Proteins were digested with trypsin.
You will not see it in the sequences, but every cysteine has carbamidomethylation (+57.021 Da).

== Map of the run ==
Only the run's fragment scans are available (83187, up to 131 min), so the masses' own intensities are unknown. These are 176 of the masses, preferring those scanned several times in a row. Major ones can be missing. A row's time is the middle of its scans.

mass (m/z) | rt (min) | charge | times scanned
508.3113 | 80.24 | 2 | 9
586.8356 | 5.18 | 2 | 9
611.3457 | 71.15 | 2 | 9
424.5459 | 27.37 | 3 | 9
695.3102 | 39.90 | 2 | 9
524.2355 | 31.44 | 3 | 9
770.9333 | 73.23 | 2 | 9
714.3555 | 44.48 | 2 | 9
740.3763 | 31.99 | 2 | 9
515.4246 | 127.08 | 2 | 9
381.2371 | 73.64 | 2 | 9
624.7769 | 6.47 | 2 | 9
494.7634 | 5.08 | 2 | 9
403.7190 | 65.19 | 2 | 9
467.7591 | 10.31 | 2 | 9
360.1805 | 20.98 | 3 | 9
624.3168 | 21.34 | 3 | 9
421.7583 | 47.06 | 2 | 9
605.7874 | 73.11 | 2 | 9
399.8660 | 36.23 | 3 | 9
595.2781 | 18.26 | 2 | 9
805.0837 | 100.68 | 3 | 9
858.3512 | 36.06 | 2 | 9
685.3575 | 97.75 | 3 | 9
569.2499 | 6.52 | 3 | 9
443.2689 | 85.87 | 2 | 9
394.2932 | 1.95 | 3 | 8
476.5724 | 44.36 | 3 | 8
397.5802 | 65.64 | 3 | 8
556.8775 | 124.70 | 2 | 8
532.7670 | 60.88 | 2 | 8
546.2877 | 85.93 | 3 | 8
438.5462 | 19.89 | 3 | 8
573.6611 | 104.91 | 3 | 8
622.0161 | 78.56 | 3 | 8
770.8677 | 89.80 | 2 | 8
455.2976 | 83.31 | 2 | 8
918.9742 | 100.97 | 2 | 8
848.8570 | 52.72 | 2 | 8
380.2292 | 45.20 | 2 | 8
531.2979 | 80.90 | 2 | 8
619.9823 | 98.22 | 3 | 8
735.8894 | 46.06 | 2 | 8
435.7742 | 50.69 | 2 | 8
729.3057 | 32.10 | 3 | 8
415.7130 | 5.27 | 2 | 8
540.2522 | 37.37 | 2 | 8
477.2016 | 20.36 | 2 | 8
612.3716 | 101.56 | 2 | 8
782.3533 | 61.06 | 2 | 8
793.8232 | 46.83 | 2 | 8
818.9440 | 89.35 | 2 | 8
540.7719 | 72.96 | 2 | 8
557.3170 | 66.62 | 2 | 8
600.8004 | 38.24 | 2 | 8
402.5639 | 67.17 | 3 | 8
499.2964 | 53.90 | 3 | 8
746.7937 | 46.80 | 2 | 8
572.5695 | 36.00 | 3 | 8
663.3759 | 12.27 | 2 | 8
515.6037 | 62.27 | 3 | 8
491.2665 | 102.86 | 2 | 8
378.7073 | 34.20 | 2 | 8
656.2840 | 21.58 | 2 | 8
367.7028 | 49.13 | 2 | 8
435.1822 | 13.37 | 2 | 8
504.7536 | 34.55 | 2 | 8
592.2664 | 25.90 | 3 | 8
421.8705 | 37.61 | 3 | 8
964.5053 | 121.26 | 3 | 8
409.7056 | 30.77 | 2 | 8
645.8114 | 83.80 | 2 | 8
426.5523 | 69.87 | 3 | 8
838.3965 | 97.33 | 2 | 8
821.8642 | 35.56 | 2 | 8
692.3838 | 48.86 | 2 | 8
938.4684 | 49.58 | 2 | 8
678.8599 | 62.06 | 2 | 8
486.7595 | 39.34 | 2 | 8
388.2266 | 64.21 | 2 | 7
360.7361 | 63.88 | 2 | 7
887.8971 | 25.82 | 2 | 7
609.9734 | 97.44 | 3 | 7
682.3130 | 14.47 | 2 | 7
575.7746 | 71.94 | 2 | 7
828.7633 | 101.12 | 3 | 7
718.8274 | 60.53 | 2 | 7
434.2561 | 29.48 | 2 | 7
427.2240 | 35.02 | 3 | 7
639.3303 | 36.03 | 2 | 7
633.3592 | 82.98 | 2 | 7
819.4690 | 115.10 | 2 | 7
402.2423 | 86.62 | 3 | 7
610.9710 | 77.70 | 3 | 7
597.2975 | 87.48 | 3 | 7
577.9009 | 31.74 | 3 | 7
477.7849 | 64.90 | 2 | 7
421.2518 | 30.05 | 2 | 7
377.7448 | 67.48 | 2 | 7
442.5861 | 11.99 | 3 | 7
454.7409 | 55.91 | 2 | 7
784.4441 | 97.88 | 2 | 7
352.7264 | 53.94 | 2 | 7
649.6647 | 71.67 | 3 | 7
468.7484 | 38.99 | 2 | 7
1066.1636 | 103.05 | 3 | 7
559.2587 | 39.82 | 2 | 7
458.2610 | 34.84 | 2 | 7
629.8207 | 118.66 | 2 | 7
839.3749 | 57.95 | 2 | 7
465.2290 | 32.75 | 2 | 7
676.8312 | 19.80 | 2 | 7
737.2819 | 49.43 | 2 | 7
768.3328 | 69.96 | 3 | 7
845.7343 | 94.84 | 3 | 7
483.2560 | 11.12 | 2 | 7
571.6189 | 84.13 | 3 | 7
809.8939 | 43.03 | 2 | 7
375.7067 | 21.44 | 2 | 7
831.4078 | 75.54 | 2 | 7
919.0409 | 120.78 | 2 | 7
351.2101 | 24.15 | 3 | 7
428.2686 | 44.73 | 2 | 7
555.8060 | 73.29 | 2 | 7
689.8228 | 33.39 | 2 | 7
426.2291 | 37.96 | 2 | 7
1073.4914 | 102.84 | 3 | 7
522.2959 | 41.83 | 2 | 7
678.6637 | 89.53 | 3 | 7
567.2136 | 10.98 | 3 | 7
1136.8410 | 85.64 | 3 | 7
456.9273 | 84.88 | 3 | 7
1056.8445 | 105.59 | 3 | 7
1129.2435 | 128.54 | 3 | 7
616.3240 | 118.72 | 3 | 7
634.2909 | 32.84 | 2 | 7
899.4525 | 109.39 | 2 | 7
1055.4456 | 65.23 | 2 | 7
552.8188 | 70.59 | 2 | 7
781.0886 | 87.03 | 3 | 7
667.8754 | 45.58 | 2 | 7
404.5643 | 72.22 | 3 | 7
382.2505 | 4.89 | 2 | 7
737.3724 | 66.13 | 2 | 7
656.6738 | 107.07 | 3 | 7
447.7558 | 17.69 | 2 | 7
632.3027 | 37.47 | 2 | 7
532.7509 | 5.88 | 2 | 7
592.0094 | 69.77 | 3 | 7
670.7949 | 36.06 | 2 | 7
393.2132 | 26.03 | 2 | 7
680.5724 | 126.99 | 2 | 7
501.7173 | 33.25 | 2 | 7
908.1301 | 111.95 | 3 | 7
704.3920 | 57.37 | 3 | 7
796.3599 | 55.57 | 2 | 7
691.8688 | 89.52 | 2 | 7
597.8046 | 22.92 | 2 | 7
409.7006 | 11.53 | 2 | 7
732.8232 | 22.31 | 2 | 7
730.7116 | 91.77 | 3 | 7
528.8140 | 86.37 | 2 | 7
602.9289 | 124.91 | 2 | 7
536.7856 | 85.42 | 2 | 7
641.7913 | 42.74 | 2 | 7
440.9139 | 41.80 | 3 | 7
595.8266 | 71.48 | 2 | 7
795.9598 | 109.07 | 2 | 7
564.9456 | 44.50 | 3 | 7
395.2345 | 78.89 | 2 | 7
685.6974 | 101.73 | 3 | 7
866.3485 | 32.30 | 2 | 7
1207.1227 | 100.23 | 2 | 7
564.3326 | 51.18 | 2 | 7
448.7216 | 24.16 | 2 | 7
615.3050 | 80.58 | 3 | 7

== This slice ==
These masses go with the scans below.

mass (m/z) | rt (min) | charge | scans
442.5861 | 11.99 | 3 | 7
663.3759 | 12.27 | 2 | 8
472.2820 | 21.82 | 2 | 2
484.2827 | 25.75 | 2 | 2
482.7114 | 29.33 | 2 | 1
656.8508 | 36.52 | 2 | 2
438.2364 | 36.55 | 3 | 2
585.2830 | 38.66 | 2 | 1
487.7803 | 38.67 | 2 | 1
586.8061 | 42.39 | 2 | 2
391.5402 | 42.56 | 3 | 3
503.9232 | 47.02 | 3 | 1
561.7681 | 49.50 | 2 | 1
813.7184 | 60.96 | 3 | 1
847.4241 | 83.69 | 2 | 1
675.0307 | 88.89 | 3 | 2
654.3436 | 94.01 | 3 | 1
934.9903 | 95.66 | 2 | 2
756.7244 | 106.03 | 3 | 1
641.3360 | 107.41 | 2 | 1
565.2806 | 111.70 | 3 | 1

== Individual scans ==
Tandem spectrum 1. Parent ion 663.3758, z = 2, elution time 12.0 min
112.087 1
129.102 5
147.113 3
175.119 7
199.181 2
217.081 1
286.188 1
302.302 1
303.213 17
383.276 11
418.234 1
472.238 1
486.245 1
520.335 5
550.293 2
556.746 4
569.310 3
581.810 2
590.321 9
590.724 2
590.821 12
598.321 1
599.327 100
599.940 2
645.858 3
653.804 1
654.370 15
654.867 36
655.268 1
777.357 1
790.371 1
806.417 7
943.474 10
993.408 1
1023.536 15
Leading candidate: IIRHPQYDRK (prob. 99%)
Peak labels: 112.087 imm(R-NH3), 129.102 y1-H2O, 147.113 y1, 199.181 a2, 286.188 y2-NH3, 303.213 y2, 383.276 b3, 472.238 y7++, 520.335 b4, 550.293 y8++, 581.810 b9-NH3++, 590.321 b9++, 590.821 b9++ iso1, 598.321 y9-NH3++, 654.370 p-H2O++, 654.867 p-NH3++, 806.417 y6, 943.474 y7, 1023.536 b8

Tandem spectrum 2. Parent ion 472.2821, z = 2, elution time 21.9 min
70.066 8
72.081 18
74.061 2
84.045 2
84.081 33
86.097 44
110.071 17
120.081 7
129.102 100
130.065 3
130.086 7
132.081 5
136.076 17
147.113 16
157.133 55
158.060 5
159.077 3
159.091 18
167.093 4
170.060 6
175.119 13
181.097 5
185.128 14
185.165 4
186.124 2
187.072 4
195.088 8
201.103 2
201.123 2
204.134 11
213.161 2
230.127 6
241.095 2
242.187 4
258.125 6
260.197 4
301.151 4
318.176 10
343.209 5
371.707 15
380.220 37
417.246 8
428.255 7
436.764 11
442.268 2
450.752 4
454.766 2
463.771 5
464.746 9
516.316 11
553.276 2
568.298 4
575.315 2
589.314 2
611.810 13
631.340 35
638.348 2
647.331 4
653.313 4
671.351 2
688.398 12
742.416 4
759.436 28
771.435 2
Leading candidate: ALKDVVNGK (prob. 99%)
Peak labels: 72.081 imm(V), 84.081 imm(K-NH3), 86.097 imm(L/I), 129.102 y1-H2O, 130.086 y1-NH3, 147.113 y1, 157.133 a2, 185.128 b2, 186.124 y2-H2O, 204.134 y2, 242.187 int. LK, 301.151 y3-NH3, 318.176 y3, 371.707 y7-NH3++, 380.220 y7++, 417.246 y4, 436.764 y8++, 442.268 int. KDVV, 463.771 p-NH3++, 516.316 y5, 631.340 y6, 742.416 y7-NH3, 759.436 y7

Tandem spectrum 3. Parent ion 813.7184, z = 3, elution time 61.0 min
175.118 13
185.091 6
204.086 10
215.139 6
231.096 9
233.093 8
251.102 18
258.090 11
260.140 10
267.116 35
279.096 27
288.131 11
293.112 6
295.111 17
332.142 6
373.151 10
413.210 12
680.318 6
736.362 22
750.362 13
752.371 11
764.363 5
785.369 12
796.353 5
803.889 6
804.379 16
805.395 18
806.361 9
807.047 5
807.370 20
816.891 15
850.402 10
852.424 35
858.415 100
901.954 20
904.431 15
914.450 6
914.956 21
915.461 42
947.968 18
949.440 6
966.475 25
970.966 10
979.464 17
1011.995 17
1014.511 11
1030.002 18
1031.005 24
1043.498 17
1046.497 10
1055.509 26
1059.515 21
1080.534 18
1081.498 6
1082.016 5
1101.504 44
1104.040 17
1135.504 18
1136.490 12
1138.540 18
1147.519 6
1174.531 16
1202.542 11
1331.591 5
Leading candidate: YDTTEIPDDLKDKAQEYHEK picked at isotope +1 (prob. 99%)
Peak labels: 251.102 a2, 279.096 b2, 332.142 int. TTE, 413.210 y3, 752.371 y12++, 807.370 p-H2O+++, 858.415 y14++, 904.431 y7, 914.956 y15++, 915.461 y15++ iso1, 970.966 y16-NH3++, 979.464 y16++, 1014.511 y8-H2O, 1030.002 y17++, 1080.534 y18++, 1082.016 b18++, 1147.519 y9

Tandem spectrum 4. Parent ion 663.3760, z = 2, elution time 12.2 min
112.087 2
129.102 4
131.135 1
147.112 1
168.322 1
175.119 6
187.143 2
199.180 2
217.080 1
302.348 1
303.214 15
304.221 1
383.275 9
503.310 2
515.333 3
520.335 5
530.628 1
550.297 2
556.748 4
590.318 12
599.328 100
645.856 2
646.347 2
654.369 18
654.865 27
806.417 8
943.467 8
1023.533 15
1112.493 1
Same precursor as scan 1 and at about the same time. Shared peaks include that scan's b4, b8, b9++, y1, y2, y6, y7 and y8++.
Leading candidate: IIRHPQYDRK (prob. 99%)
Peak labels: 112.087 imm(R-NH3), 129.102 y1-H2O, 147.112 y1, 199.180 a2, 303.214 y2, 383.275 b3, 503.310 b4-NH3, 520.335 b4, 550.297 y8++, 590.318 b9++, 654.369 p-H2O++, 654.865 p-NH3++, 806.417 y6, 943.467 y7, 1023.533 b8

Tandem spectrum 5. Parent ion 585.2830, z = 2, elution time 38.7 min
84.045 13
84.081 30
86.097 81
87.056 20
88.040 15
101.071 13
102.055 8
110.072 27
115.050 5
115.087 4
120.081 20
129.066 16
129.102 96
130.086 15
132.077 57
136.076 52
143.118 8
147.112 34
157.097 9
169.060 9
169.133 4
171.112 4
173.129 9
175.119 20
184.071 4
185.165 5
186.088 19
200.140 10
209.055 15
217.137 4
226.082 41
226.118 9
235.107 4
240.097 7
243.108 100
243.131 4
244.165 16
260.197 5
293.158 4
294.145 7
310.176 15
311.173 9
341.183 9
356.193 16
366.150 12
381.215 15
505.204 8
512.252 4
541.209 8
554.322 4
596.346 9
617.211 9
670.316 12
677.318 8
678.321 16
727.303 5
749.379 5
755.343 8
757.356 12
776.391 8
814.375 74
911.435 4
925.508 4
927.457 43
Leading candidate: NQIGSSAMAYK (prob. 99%)
Peak labels: 84.045 imm(Q-NH3), 84.081 imm(K-NH3), 86.097 imm(L/I), 87.056 a1, 101.071 imm(Q), 129.102 y1-H2O, 130.086 y1-NH3, 136.076 imm(Y), 143.118 int. IG-CO, 147.112 y1, 171.112 int. IG, 226.082 b2-NH3, 235.107 int. AY, 243.108 b2, 310.176 y2, 356.193 b3, 366.150 int. MAY, 381.215 y3, 512.252 y4, 670.316 y6, 757.356 y7, 814.375 y8, 927.457 y9

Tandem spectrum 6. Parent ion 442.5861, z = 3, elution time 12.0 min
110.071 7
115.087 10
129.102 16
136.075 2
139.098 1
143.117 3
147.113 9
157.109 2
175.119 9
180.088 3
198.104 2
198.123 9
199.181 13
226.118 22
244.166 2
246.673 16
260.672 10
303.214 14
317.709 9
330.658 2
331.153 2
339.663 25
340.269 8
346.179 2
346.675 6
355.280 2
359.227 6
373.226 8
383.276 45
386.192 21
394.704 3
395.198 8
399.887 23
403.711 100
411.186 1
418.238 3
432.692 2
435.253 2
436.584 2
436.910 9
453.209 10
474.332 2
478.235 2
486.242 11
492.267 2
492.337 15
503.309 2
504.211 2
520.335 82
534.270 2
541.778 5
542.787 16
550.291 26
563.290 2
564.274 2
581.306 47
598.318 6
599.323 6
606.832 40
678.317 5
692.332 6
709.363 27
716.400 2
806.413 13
Same neutral mass as scan 1, at another charge and at about the same time. Recurring here: that scan's b3, b4, y1, y2, y6 and y8++.
Leading candidate: IIRHPQYDRK (prob. 99%)
Peak labels: 110.071 imm(H), 129.102 y1-H2O, 136.075 imm(Y), 147.113 y1, 198.123 int. PQ-CO, 199.181 a2, 226.118 int. PQ, 260.672 b4++, 303.214 y2, 346.179 y5-H2O++, 346.675 y5-NH3++, 355.280 a3, 373.226 b6++, 383.276 b3, 394.704 y6-H2O++, 395.198 y6-NH3++, 403.711 y6++, 418.238 y3, 436.584 p-H2O+++, 436.910 p-NH3+++, 492.337 a4, 503.309 b4-NH3, 504.211 int. PQYD, 520.335 b4, 541.778 y8-NH3++, 550.291 y8++, 563.290 y4-H2O, 564.274 y4-NH3, 581.306 y4, 598.318 y9-NH3++, 606.832 y9++, 692.332 y5-NH3, 709.363 y5, 806.413 y6

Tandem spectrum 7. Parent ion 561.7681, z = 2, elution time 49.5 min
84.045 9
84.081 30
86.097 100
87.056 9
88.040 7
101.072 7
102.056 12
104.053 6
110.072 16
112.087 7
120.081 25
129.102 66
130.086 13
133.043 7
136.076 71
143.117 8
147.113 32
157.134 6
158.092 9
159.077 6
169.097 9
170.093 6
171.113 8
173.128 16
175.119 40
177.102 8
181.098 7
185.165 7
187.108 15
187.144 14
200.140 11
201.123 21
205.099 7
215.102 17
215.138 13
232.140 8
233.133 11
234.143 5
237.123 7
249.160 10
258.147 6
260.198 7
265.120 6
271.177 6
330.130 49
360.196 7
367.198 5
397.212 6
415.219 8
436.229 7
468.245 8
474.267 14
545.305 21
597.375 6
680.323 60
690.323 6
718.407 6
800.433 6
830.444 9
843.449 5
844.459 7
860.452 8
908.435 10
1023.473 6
Leading candidate: VDDIPDTYGK (prob. 95%)
Peak labels: 84.081 imm(K-NH3), 86.097 imm(L/I), 88.040 imm(D), 129.102 y1-H2O, 130.086 y1-NH3, 136.076 imm(Y), 147.113 y1, 187.108 a2, 215.102 b2, 237.123 int. TY-CO, 265.120 int. TY, 330.130 b3, 367.198 y3, 397.212 y7++, 468.245 y4, 680.323 y6, 908.435 y8, 1023.473 y9

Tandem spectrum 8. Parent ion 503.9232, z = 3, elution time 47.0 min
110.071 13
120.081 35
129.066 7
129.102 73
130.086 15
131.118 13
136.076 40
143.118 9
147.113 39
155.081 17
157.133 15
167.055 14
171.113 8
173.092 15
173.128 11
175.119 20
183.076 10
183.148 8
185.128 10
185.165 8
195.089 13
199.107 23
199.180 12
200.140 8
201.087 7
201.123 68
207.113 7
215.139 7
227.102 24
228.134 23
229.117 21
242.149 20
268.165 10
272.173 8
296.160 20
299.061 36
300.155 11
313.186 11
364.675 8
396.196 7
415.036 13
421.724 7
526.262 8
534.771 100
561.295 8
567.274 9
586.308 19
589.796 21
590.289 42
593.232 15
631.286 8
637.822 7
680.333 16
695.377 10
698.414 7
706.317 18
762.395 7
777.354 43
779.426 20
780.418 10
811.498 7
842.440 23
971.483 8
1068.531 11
Leading candidate: EALQPEFKEYQK (prob. 99%)
Peak labels: 120.081 imm(F), 129.102 y1-H2O, 130.086 y1-NH3, 136.076 imm(Y), 147.113 y1, 173.092 a2, 183.076 b2-H2O, 201.087 b2, 296.160 b3-H2O, 313.186 int. ALQ, 421.724 y6++, 526.262 y8-NH3++, 534.771 y8++, 567.274 y4, 589.796 y9-H2O++, 590.289 y9-NH3++, 695.377 y5, 842.440 y6, 971.483 y7, 1068.531 y8

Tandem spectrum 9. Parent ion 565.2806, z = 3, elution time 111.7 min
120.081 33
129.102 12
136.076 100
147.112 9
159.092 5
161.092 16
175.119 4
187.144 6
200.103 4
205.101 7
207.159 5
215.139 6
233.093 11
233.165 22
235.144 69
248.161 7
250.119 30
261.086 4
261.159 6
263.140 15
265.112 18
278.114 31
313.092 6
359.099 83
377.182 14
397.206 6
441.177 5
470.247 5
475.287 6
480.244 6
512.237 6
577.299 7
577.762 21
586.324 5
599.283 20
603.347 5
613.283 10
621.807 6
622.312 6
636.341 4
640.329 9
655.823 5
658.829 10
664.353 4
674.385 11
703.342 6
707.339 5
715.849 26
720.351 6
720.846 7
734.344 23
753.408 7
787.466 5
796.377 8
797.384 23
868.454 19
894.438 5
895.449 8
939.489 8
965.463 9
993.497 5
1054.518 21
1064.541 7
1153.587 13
Leading candidate: unassigned

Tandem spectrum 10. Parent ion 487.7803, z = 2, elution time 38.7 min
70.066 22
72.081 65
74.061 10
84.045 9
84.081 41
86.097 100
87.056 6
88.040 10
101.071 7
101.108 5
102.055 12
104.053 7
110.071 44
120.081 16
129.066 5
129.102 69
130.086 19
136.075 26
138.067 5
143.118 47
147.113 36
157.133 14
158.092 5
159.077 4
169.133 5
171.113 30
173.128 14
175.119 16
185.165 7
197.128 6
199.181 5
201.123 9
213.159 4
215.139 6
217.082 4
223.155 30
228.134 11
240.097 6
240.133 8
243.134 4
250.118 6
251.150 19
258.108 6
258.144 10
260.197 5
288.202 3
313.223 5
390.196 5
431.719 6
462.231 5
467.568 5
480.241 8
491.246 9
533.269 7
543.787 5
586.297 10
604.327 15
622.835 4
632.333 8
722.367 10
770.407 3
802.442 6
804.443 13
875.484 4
Leading candidate: VASILTNEK (prob. 99%)
Peak labels: 72.081 imm(V), 74.061 imm(T), 84.045 imm(E-H2O), 84.081 imm(K-NH3), 86.097 imm(L/I), 87.056 imm(N), 101.108 imm(K), 102.055 imm(E), 129.102 y1-H2O, 130.086 y1-NH3, 143.118 a2, 147.113 y1, 171.113 b2, 240.133 b3-H2O, 258.144 b3, 390.196 y3, 491.246 y4, 604.327 y5, 804.443 y7, 875.484 y8

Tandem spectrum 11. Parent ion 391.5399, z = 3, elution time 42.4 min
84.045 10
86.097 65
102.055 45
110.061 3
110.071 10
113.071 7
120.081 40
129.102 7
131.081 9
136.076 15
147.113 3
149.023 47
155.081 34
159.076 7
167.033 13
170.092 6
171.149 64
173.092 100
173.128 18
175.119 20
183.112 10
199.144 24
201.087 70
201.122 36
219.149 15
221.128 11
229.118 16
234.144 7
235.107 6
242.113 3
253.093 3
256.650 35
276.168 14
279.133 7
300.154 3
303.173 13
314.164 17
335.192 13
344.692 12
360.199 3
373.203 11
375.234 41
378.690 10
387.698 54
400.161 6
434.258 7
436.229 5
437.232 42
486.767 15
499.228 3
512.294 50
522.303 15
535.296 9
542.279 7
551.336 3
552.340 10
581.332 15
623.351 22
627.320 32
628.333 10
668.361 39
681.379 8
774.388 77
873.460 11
Leading candidate: AEVVFDHVTR (prob. 99%)
Peak labels: 84.045 imm(E-H2O), 102.055 imm(E), 110.071 imm(H), 120.081 imm(F), 171.149 int. VV-CO, 173.092 a2, 173.128 int. VT-CO, 175.119 y1, 183.112 int. VT-H2O, 199.144 int. VV, 201.087 b2, 201.122 int. VT, 229.118 int. EV, 253.093 int. DH, 256.650 y4++, 276.168 y2, 300.154 b3, 314.164 y5++, 375.234 y3, 378.690 y6-H2O++, 387.698 y6++, 400.161 int. FDH, 437.232 y7++, 486.767 y8++, 499.228 int. VFDH, 512.294 y4, 542.279 y9-H2O++, 627.320 y5, 774.388 y6, 873.460 y7

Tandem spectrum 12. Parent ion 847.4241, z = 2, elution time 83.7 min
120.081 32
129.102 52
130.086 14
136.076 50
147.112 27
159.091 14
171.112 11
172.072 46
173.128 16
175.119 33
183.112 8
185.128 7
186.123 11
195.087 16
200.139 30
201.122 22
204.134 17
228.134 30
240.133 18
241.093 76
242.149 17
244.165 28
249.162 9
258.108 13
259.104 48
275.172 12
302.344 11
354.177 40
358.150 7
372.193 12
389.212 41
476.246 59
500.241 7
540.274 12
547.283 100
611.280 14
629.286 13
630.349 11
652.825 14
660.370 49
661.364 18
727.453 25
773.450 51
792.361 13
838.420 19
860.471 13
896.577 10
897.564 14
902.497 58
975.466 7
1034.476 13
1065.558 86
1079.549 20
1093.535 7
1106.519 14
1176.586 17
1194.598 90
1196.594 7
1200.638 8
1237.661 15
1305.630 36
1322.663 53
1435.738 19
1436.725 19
Leading candidate: unknown

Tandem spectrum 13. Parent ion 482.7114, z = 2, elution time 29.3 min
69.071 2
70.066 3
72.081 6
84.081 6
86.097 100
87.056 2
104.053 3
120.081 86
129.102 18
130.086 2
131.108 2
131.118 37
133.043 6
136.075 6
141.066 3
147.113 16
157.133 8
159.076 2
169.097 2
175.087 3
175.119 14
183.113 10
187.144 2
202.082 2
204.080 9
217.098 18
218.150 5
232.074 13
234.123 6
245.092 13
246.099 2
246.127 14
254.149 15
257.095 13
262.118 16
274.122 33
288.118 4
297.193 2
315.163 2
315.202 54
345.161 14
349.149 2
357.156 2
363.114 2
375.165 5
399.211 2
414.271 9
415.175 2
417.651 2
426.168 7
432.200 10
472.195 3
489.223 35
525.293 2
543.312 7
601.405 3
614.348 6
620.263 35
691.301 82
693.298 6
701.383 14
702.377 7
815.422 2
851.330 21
Leading candidate: ICAMGPCR (prob. 99%)
Peak labels: 70.066 imm(P), 86.097 imm(L/I), 104.053 imm(M), 133.043 imm(C(cam)), 175.119 y1, 204.080 int. CA-CO, 232.074 int. CA, 246.127 a2, 274.122 b2, 345.161 b3, 357.156 int. AMGP, 363.114 int. CAM, 415.175 y3-NH3, 426.168 y7++, 432.200 y3, 472.195 y4-NH3, 489.223 y4, 620.263 y5, 691.301 y6, 851.330 y7

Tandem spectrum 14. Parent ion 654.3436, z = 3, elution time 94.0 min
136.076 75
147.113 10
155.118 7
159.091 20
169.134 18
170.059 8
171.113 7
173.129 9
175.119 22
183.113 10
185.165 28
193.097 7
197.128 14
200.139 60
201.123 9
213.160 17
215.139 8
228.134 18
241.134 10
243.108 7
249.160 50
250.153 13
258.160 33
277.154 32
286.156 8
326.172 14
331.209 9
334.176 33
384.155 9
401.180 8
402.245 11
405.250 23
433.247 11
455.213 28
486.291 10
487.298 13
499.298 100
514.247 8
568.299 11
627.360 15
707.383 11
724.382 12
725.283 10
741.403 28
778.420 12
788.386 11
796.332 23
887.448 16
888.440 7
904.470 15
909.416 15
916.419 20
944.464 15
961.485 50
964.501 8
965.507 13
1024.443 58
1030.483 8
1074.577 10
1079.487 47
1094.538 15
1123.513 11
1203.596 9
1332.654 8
Leading candidate: YIGVPVEEIGYNQPAGVR (prob. 99%)
Peak labels: 136.076 imm(Y), 169.134 int. VP-CO, 171.113 int. IG, 175.119 y1, 197.128 int. VP, 228.134 int. AGV, 243.108 int. NQ, 249.160 a2, 250.153 y5++, 277.154 b2, 326.172 int. PVE, 331.209 y3, 334.176 b3, 402.245 y4, 405.250 a4, 433.247 b4, 455.213 int. PVEE, 499.298 y5, 568.299 int. PVEEI, 627.360 y6, 724.382 y7-NH3, 741.403 y7, 887.448 b8, 904.470 y8, 944.464 y9-NH3, 961.485 y9, 1074.577 y10, 1203.596 y11, 1332.654 y12

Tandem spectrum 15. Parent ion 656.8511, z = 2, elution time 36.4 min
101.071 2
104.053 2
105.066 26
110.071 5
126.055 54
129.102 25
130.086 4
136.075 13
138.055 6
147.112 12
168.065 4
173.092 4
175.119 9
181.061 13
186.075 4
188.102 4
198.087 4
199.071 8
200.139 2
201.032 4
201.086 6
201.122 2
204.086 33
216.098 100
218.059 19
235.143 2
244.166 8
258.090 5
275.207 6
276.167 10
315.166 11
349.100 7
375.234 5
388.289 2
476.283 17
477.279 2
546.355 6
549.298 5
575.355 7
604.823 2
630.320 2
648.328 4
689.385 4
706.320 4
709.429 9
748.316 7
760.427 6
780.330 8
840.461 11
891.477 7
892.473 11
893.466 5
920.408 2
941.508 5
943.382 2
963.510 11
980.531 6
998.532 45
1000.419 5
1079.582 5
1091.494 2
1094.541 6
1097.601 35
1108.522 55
Leading candidate: SQVGTMYGTLKK (prob. 99%)
Peak labels: 101.071 imm(Q), 104.053 imm(M), 129.102 y1-H2O, 130.086 y1-NH3, 136.075 imm(Y), 147.112 y1, 188.102 a2, 198.087 b2-H2O, 199.071 b2-NH3, 216.098 b2, 275.207 y2, 315.166 b3, 388.289 y3, 546.355 y5, 549.298 y10++, 604.823 y11-NH3++, 648.328 p-NH3++, 709.429 y6, 840.461 y7, 941.508 y8, 980.531 y9-H2O, 998.532 y9, 1079.582 y10-H2O, 1097.601 y10

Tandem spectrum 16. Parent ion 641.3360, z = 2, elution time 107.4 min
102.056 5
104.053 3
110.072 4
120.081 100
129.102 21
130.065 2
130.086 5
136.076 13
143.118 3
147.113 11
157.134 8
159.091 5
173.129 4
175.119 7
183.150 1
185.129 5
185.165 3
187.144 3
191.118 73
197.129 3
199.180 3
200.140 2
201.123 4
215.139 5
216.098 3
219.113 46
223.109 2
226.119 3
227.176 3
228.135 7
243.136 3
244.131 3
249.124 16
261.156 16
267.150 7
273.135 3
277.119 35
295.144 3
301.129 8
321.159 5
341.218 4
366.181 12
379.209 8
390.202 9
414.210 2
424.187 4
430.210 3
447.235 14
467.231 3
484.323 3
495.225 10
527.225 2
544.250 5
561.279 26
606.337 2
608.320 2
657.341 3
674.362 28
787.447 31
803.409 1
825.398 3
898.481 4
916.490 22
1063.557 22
Leading candidate: AFFEIINWNK (prob. 99%)
Peak labels: 102.056 imm(E), 120.081 imm(F), 129.102 y1-H2O, 130.086 y1-NH3, 147.113 y1, 159.091 imm(W), 191.118 a2, 199.180 int. II-CO, 200.140 int. IN-CO, 215.139 int. EI-CO, 219.113 b2, 227.176 int. II, 228.135 int. IN, 243.136 int. EI, 244.131 y2-NH3, 249.124 int. FE-CO, 261.156 y2, 267.150 int. FF-CO, 273.135 int. NW-CO, 277.119 int. FE, 295.144 int. FF, 301.129 int. NW, 341.218 int. IIN, 366.181 b3, 390.202 int. FEI, 424.187 int. FFE, 430.210 y3-NH3, 447.235 y3, 467.231 a4, 495.225 b4, 544.250 y4-NH3, 561.279 y4, 657.341 y5-NH3, 674.362 y5, 787.447 y6, 898.481 y7-H2O, 916.490 y7, 1063.557 y8

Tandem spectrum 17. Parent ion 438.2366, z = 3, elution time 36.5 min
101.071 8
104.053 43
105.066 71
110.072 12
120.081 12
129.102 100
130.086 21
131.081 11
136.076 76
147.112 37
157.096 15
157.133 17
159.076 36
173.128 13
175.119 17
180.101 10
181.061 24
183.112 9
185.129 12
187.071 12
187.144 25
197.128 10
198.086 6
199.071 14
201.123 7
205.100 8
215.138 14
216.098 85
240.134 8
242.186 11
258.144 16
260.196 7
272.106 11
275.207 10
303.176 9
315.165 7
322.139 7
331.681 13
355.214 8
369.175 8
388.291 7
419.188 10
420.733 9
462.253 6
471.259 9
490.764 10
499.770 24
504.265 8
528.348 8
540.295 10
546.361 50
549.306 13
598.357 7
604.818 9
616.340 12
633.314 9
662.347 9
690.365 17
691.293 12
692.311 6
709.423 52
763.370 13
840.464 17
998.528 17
Same neutral mass as scan 15, in a different charge state and at about the same time. Shared peaks include that scan's y1, y2, y3, y5, y6, y7, y9 and y10++.
Leading candidate: SQVGTMYGTLKK (prob. 99%)
Peak labels: 101.071 imm(Q), 104.053 imm(M), 129.102 y1-H2O, 130.086 y1-NH3, 131.081 int. GT-CO, 136.076 imm(Y), 147.112 y1, 157.096 int. VG, 159.076 int. GT, 187.144 int. TL-CO, 197.128 int. TL-H2O, 198.086 b2-H2O, 199.071 b2-NH3, 215.138 int. TL, 216.098 b2, 240.134 int. VGT-H2O, 242.186 int. LK, 258.144 int. VGT, 275.207 y2, 315.165 b3, 322.139 int. YGT, 355.214 y6++, 388.291 y3, 420.733 y7++, 462.253 y8-H2O++, 471.259 y8++, 490.764 y9-H2O++, 499.770 y9++, 528.348 y5-H2O, 540.295 y10-H2O++, 546.361 y5, 549.306 y10++, 604.818 y11-NH3++, 709.423 y6, 840.464 y7, 998.528 y9

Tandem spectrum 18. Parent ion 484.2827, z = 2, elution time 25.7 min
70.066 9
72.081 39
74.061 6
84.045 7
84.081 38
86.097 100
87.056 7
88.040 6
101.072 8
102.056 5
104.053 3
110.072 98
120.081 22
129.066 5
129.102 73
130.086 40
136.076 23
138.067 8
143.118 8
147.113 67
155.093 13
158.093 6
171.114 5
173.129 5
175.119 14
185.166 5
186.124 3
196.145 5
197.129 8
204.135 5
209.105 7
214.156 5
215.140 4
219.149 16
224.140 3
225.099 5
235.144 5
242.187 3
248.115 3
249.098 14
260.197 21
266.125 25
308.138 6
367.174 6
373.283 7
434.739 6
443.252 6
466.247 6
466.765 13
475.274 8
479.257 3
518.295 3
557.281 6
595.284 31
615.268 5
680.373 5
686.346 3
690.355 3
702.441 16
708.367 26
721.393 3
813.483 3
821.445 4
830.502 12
Leading candidate: HQTVEIIK (prob. 95%)
Peak labels: 72.081 imm(V), 74.061 imm(T), 84.045 imm(E-H2O), 84.081 imm(K-NH3), 86.097 imm(L/I), 101.072 imm(Q), 102.056 imm(E), 110.072 imm(H), 129.102 y1-H2O, 130.086 y1-NH3, 147.113 y1, 242.187 y2-H2O, 248.115 b2-H2O, 249.098 b2-NH3, 260.197 y2, 266.125 b2, 367.174 b3, 373.283 y3, 443.252 int. TVEI, 466.247 b4, 475.274 p-H2O++, 595.284 b5, 680.373 a6, 690.355 b6-H2O, 702.441 y6, 708.367 b6, 813.483 y7-NH3, 821.445 b7, 830.502 y7

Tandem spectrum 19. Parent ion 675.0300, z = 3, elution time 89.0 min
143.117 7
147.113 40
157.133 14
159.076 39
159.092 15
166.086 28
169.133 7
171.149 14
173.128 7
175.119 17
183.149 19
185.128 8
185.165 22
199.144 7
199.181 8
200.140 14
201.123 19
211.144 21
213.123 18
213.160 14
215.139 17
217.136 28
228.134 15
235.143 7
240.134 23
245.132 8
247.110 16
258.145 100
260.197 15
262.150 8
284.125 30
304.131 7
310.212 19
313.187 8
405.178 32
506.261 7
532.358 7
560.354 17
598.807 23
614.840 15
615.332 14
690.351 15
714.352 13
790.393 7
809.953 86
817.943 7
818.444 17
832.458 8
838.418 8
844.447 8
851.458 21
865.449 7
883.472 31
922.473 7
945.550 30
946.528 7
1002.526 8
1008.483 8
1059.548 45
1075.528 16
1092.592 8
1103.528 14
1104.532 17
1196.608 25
Leading candidate: TGVM(ox)PLVLHGGTGIPADMIK (prob. 99%)
Peak labels: 147.113 y1, 159.076 b2, 183.149 int. PL-CO, 185.165 int. LV-CO, 211.144 int. PL, 213.160 int. LV, 217.136 int. MI-CO, 240.134 b3-H2O, 245.132 int. MI, 247.110 int. VM(ox), 258.145 b3, 260.197 y2, 284.125 int. PAD, 304.131 int. GVM(ox), 310.212 int. PLV, 405.178 b4, 506.261 y4, 560.354 int. PLVLH, 598.807 y12++, 809.953 y16++, 883.472 y17++, 1002.526 y10, 1059.548 y11, 1196.608 y12

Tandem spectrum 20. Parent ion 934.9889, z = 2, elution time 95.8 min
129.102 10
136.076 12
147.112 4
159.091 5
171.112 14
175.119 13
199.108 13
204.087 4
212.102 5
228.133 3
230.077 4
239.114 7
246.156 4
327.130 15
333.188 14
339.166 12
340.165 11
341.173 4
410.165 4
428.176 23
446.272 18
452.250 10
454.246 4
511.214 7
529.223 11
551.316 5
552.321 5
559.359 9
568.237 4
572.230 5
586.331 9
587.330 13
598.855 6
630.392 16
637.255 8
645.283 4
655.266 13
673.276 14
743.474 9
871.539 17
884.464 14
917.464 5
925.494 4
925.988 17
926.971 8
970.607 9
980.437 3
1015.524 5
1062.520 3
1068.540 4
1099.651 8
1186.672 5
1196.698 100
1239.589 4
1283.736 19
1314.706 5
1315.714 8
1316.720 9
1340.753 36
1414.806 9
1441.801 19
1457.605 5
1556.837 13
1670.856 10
Leading candidate: TPNDTGSPEVQIAILSAR (prob. 99%)
Peak labels: 171.112 a2, 175.119 y1, 199.108 b2, 212.102 int. PN, 228.133 int. VQ, 230.077 int. ND, 246.156 y2, 327.130 int. PND, 333.188 y3, 410.165 b4-H2O, 428.176 b4, 446.272 y4, 511.214 b5-H2O, 529.223 b5, 559.359 y5, 568.237 b6-H2O, 572.230 int. PNDTGS, 598.855 y11++, 630.392 y6, 645.283 a7, 655.266 b7-H2O, 673.276 b7, 743.474 y7, 871.539 y8, 884.464 y17++, 925.988 p-H2O++, 970.607 y9, 980.437 b10-H2O, 1099.651 y10, 1196.698 y11, 1239.589 b12, 1283.736 y12, 1340.753 y13, 1441.801 y14, 1556.837 y15, 1670.856 y16

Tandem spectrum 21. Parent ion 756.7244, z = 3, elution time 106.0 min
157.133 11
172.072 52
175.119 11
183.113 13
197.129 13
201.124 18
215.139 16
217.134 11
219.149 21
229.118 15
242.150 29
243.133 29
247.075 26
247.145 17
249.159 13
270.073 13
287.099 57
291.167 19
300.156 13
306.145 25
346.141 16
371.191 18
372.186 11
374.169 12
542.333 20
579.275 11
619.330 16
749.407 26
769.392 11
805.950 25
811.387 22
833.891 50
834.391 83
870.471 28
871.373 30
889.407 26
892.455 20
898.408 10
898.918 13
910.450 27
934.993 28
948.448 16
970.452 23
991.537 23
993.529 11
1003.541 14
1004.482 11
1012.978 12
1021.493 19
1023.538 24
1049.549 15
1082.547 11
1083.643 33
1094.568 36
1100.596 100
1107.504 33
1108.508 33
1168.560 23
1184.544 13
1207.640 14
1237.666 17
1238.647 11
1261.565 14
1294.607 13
Leading candidate: NGDLEEIFLHPGESVIQVSGK (prob. 99%)
Peak labels: 172.072 b2, 270.073 b3-NH3, 287.099 b3, 291.167 y3, 372.186 int. QVSG, 619.330 y12++, 749.407 y14++, 805.950 y15++, 870.471 y16++, 934.993 y17++, 991.537 y18++, 1003.541 y10, 1100.596 y11, 1168.560 b10, 1237.666 y12

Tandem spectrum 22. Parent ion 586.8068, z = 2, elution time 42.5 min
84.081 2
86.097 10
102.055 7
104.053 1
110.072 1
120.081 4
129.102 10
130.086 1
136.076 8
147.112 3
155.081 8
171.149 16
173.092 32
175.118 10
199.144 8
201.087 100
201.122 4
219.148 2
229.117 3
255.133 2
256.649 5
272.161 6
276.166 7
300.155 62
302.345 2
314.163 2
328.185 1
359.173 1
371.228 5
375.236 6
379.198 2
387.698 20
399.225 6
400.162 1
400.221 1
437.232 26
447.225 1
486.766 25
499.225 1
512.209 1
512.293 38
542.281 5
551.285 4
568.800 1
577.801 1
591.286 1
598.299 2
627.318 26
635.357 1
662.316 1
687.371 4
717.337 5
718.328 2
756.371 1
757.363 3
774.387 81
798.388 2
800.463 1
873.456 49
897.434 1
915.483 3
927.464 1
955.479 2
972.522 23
Same neutral mass as scan 11, in a different charge state and at about the same time. The peaks in common include scan 11's y4, y5, y5++, y6, y6++, y7, y7++ and y8++.
Leading candidate: AEVVFDHVTR (prob. 99%)
Peak labels: 102.055 imm(E), 110.072 imm(H), 120.081 imm(F), 171.149 int. VV-CO, 173.092 a2, 175.118 y1, 199.144 int. VV, 201.087 b2, 201.122 int. VT, 229.117 int. EV, 272.161 a3, 276.166 y2, 300.155 b3, 314.163 y5++, 328.185 int. EVV, 371.228 a4, 375.236 y3, 387.698 y6++, 399.225 b4, 400.162 int. FDH, 437.232 y7++, 486.766 y8++, 512.293 y4, 542.281 y9-H2O++, 551.285 y9++, 577.801 p-H2O++, 627.318 y5, 756.371 y6-H2O, 757.363 y6-NH3, 774.387 y6, 873.456 y7, 897.434 b8, 972.522 y8

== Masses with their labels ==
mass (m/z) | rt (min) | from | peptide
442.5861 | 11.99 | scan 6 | IIRHPQYDRK
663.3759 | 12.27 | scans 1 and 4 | IIRHPQYDRK
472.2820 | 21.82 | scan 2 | ALKDVVNGK
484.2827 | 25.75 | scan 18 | HQTVEIIK
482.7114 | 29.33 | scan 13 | ICAMGPCR
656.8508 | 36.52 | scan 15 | SQVGTMYGTLKK
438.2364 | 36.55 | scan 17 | SQVGTMYGTLKK
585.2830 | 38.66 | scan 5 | NQIGSSAMAYK
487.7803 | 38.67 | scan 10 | VASILTNEK
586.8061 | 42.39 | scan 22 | AEVVFDHVTR
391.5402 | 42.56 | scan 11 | AEVVFDHVTR
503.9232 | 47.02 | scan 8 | EALQPEFKEYQK
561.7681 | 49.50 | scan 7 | VDDIPDTYGK
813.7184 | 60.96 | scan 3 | YDTTEIPDDLKDKAQEYHEK picked at isotope +1
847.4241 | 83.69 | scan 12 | unlabelled
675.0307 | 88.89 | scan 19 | TGVM(ox)PLVLHGGTGIPADMIK
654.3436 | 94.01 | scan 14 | YIGVPVEEIGYNQPAGVR
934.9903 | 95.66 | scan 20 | TPNDTGSPEVQIAILSAR
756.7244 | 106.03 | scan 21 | NGDLEEIFLHPGESVIQVSGK
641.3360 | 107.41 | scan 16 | AFFEIINWNK
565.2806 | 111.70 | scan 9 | unlabelled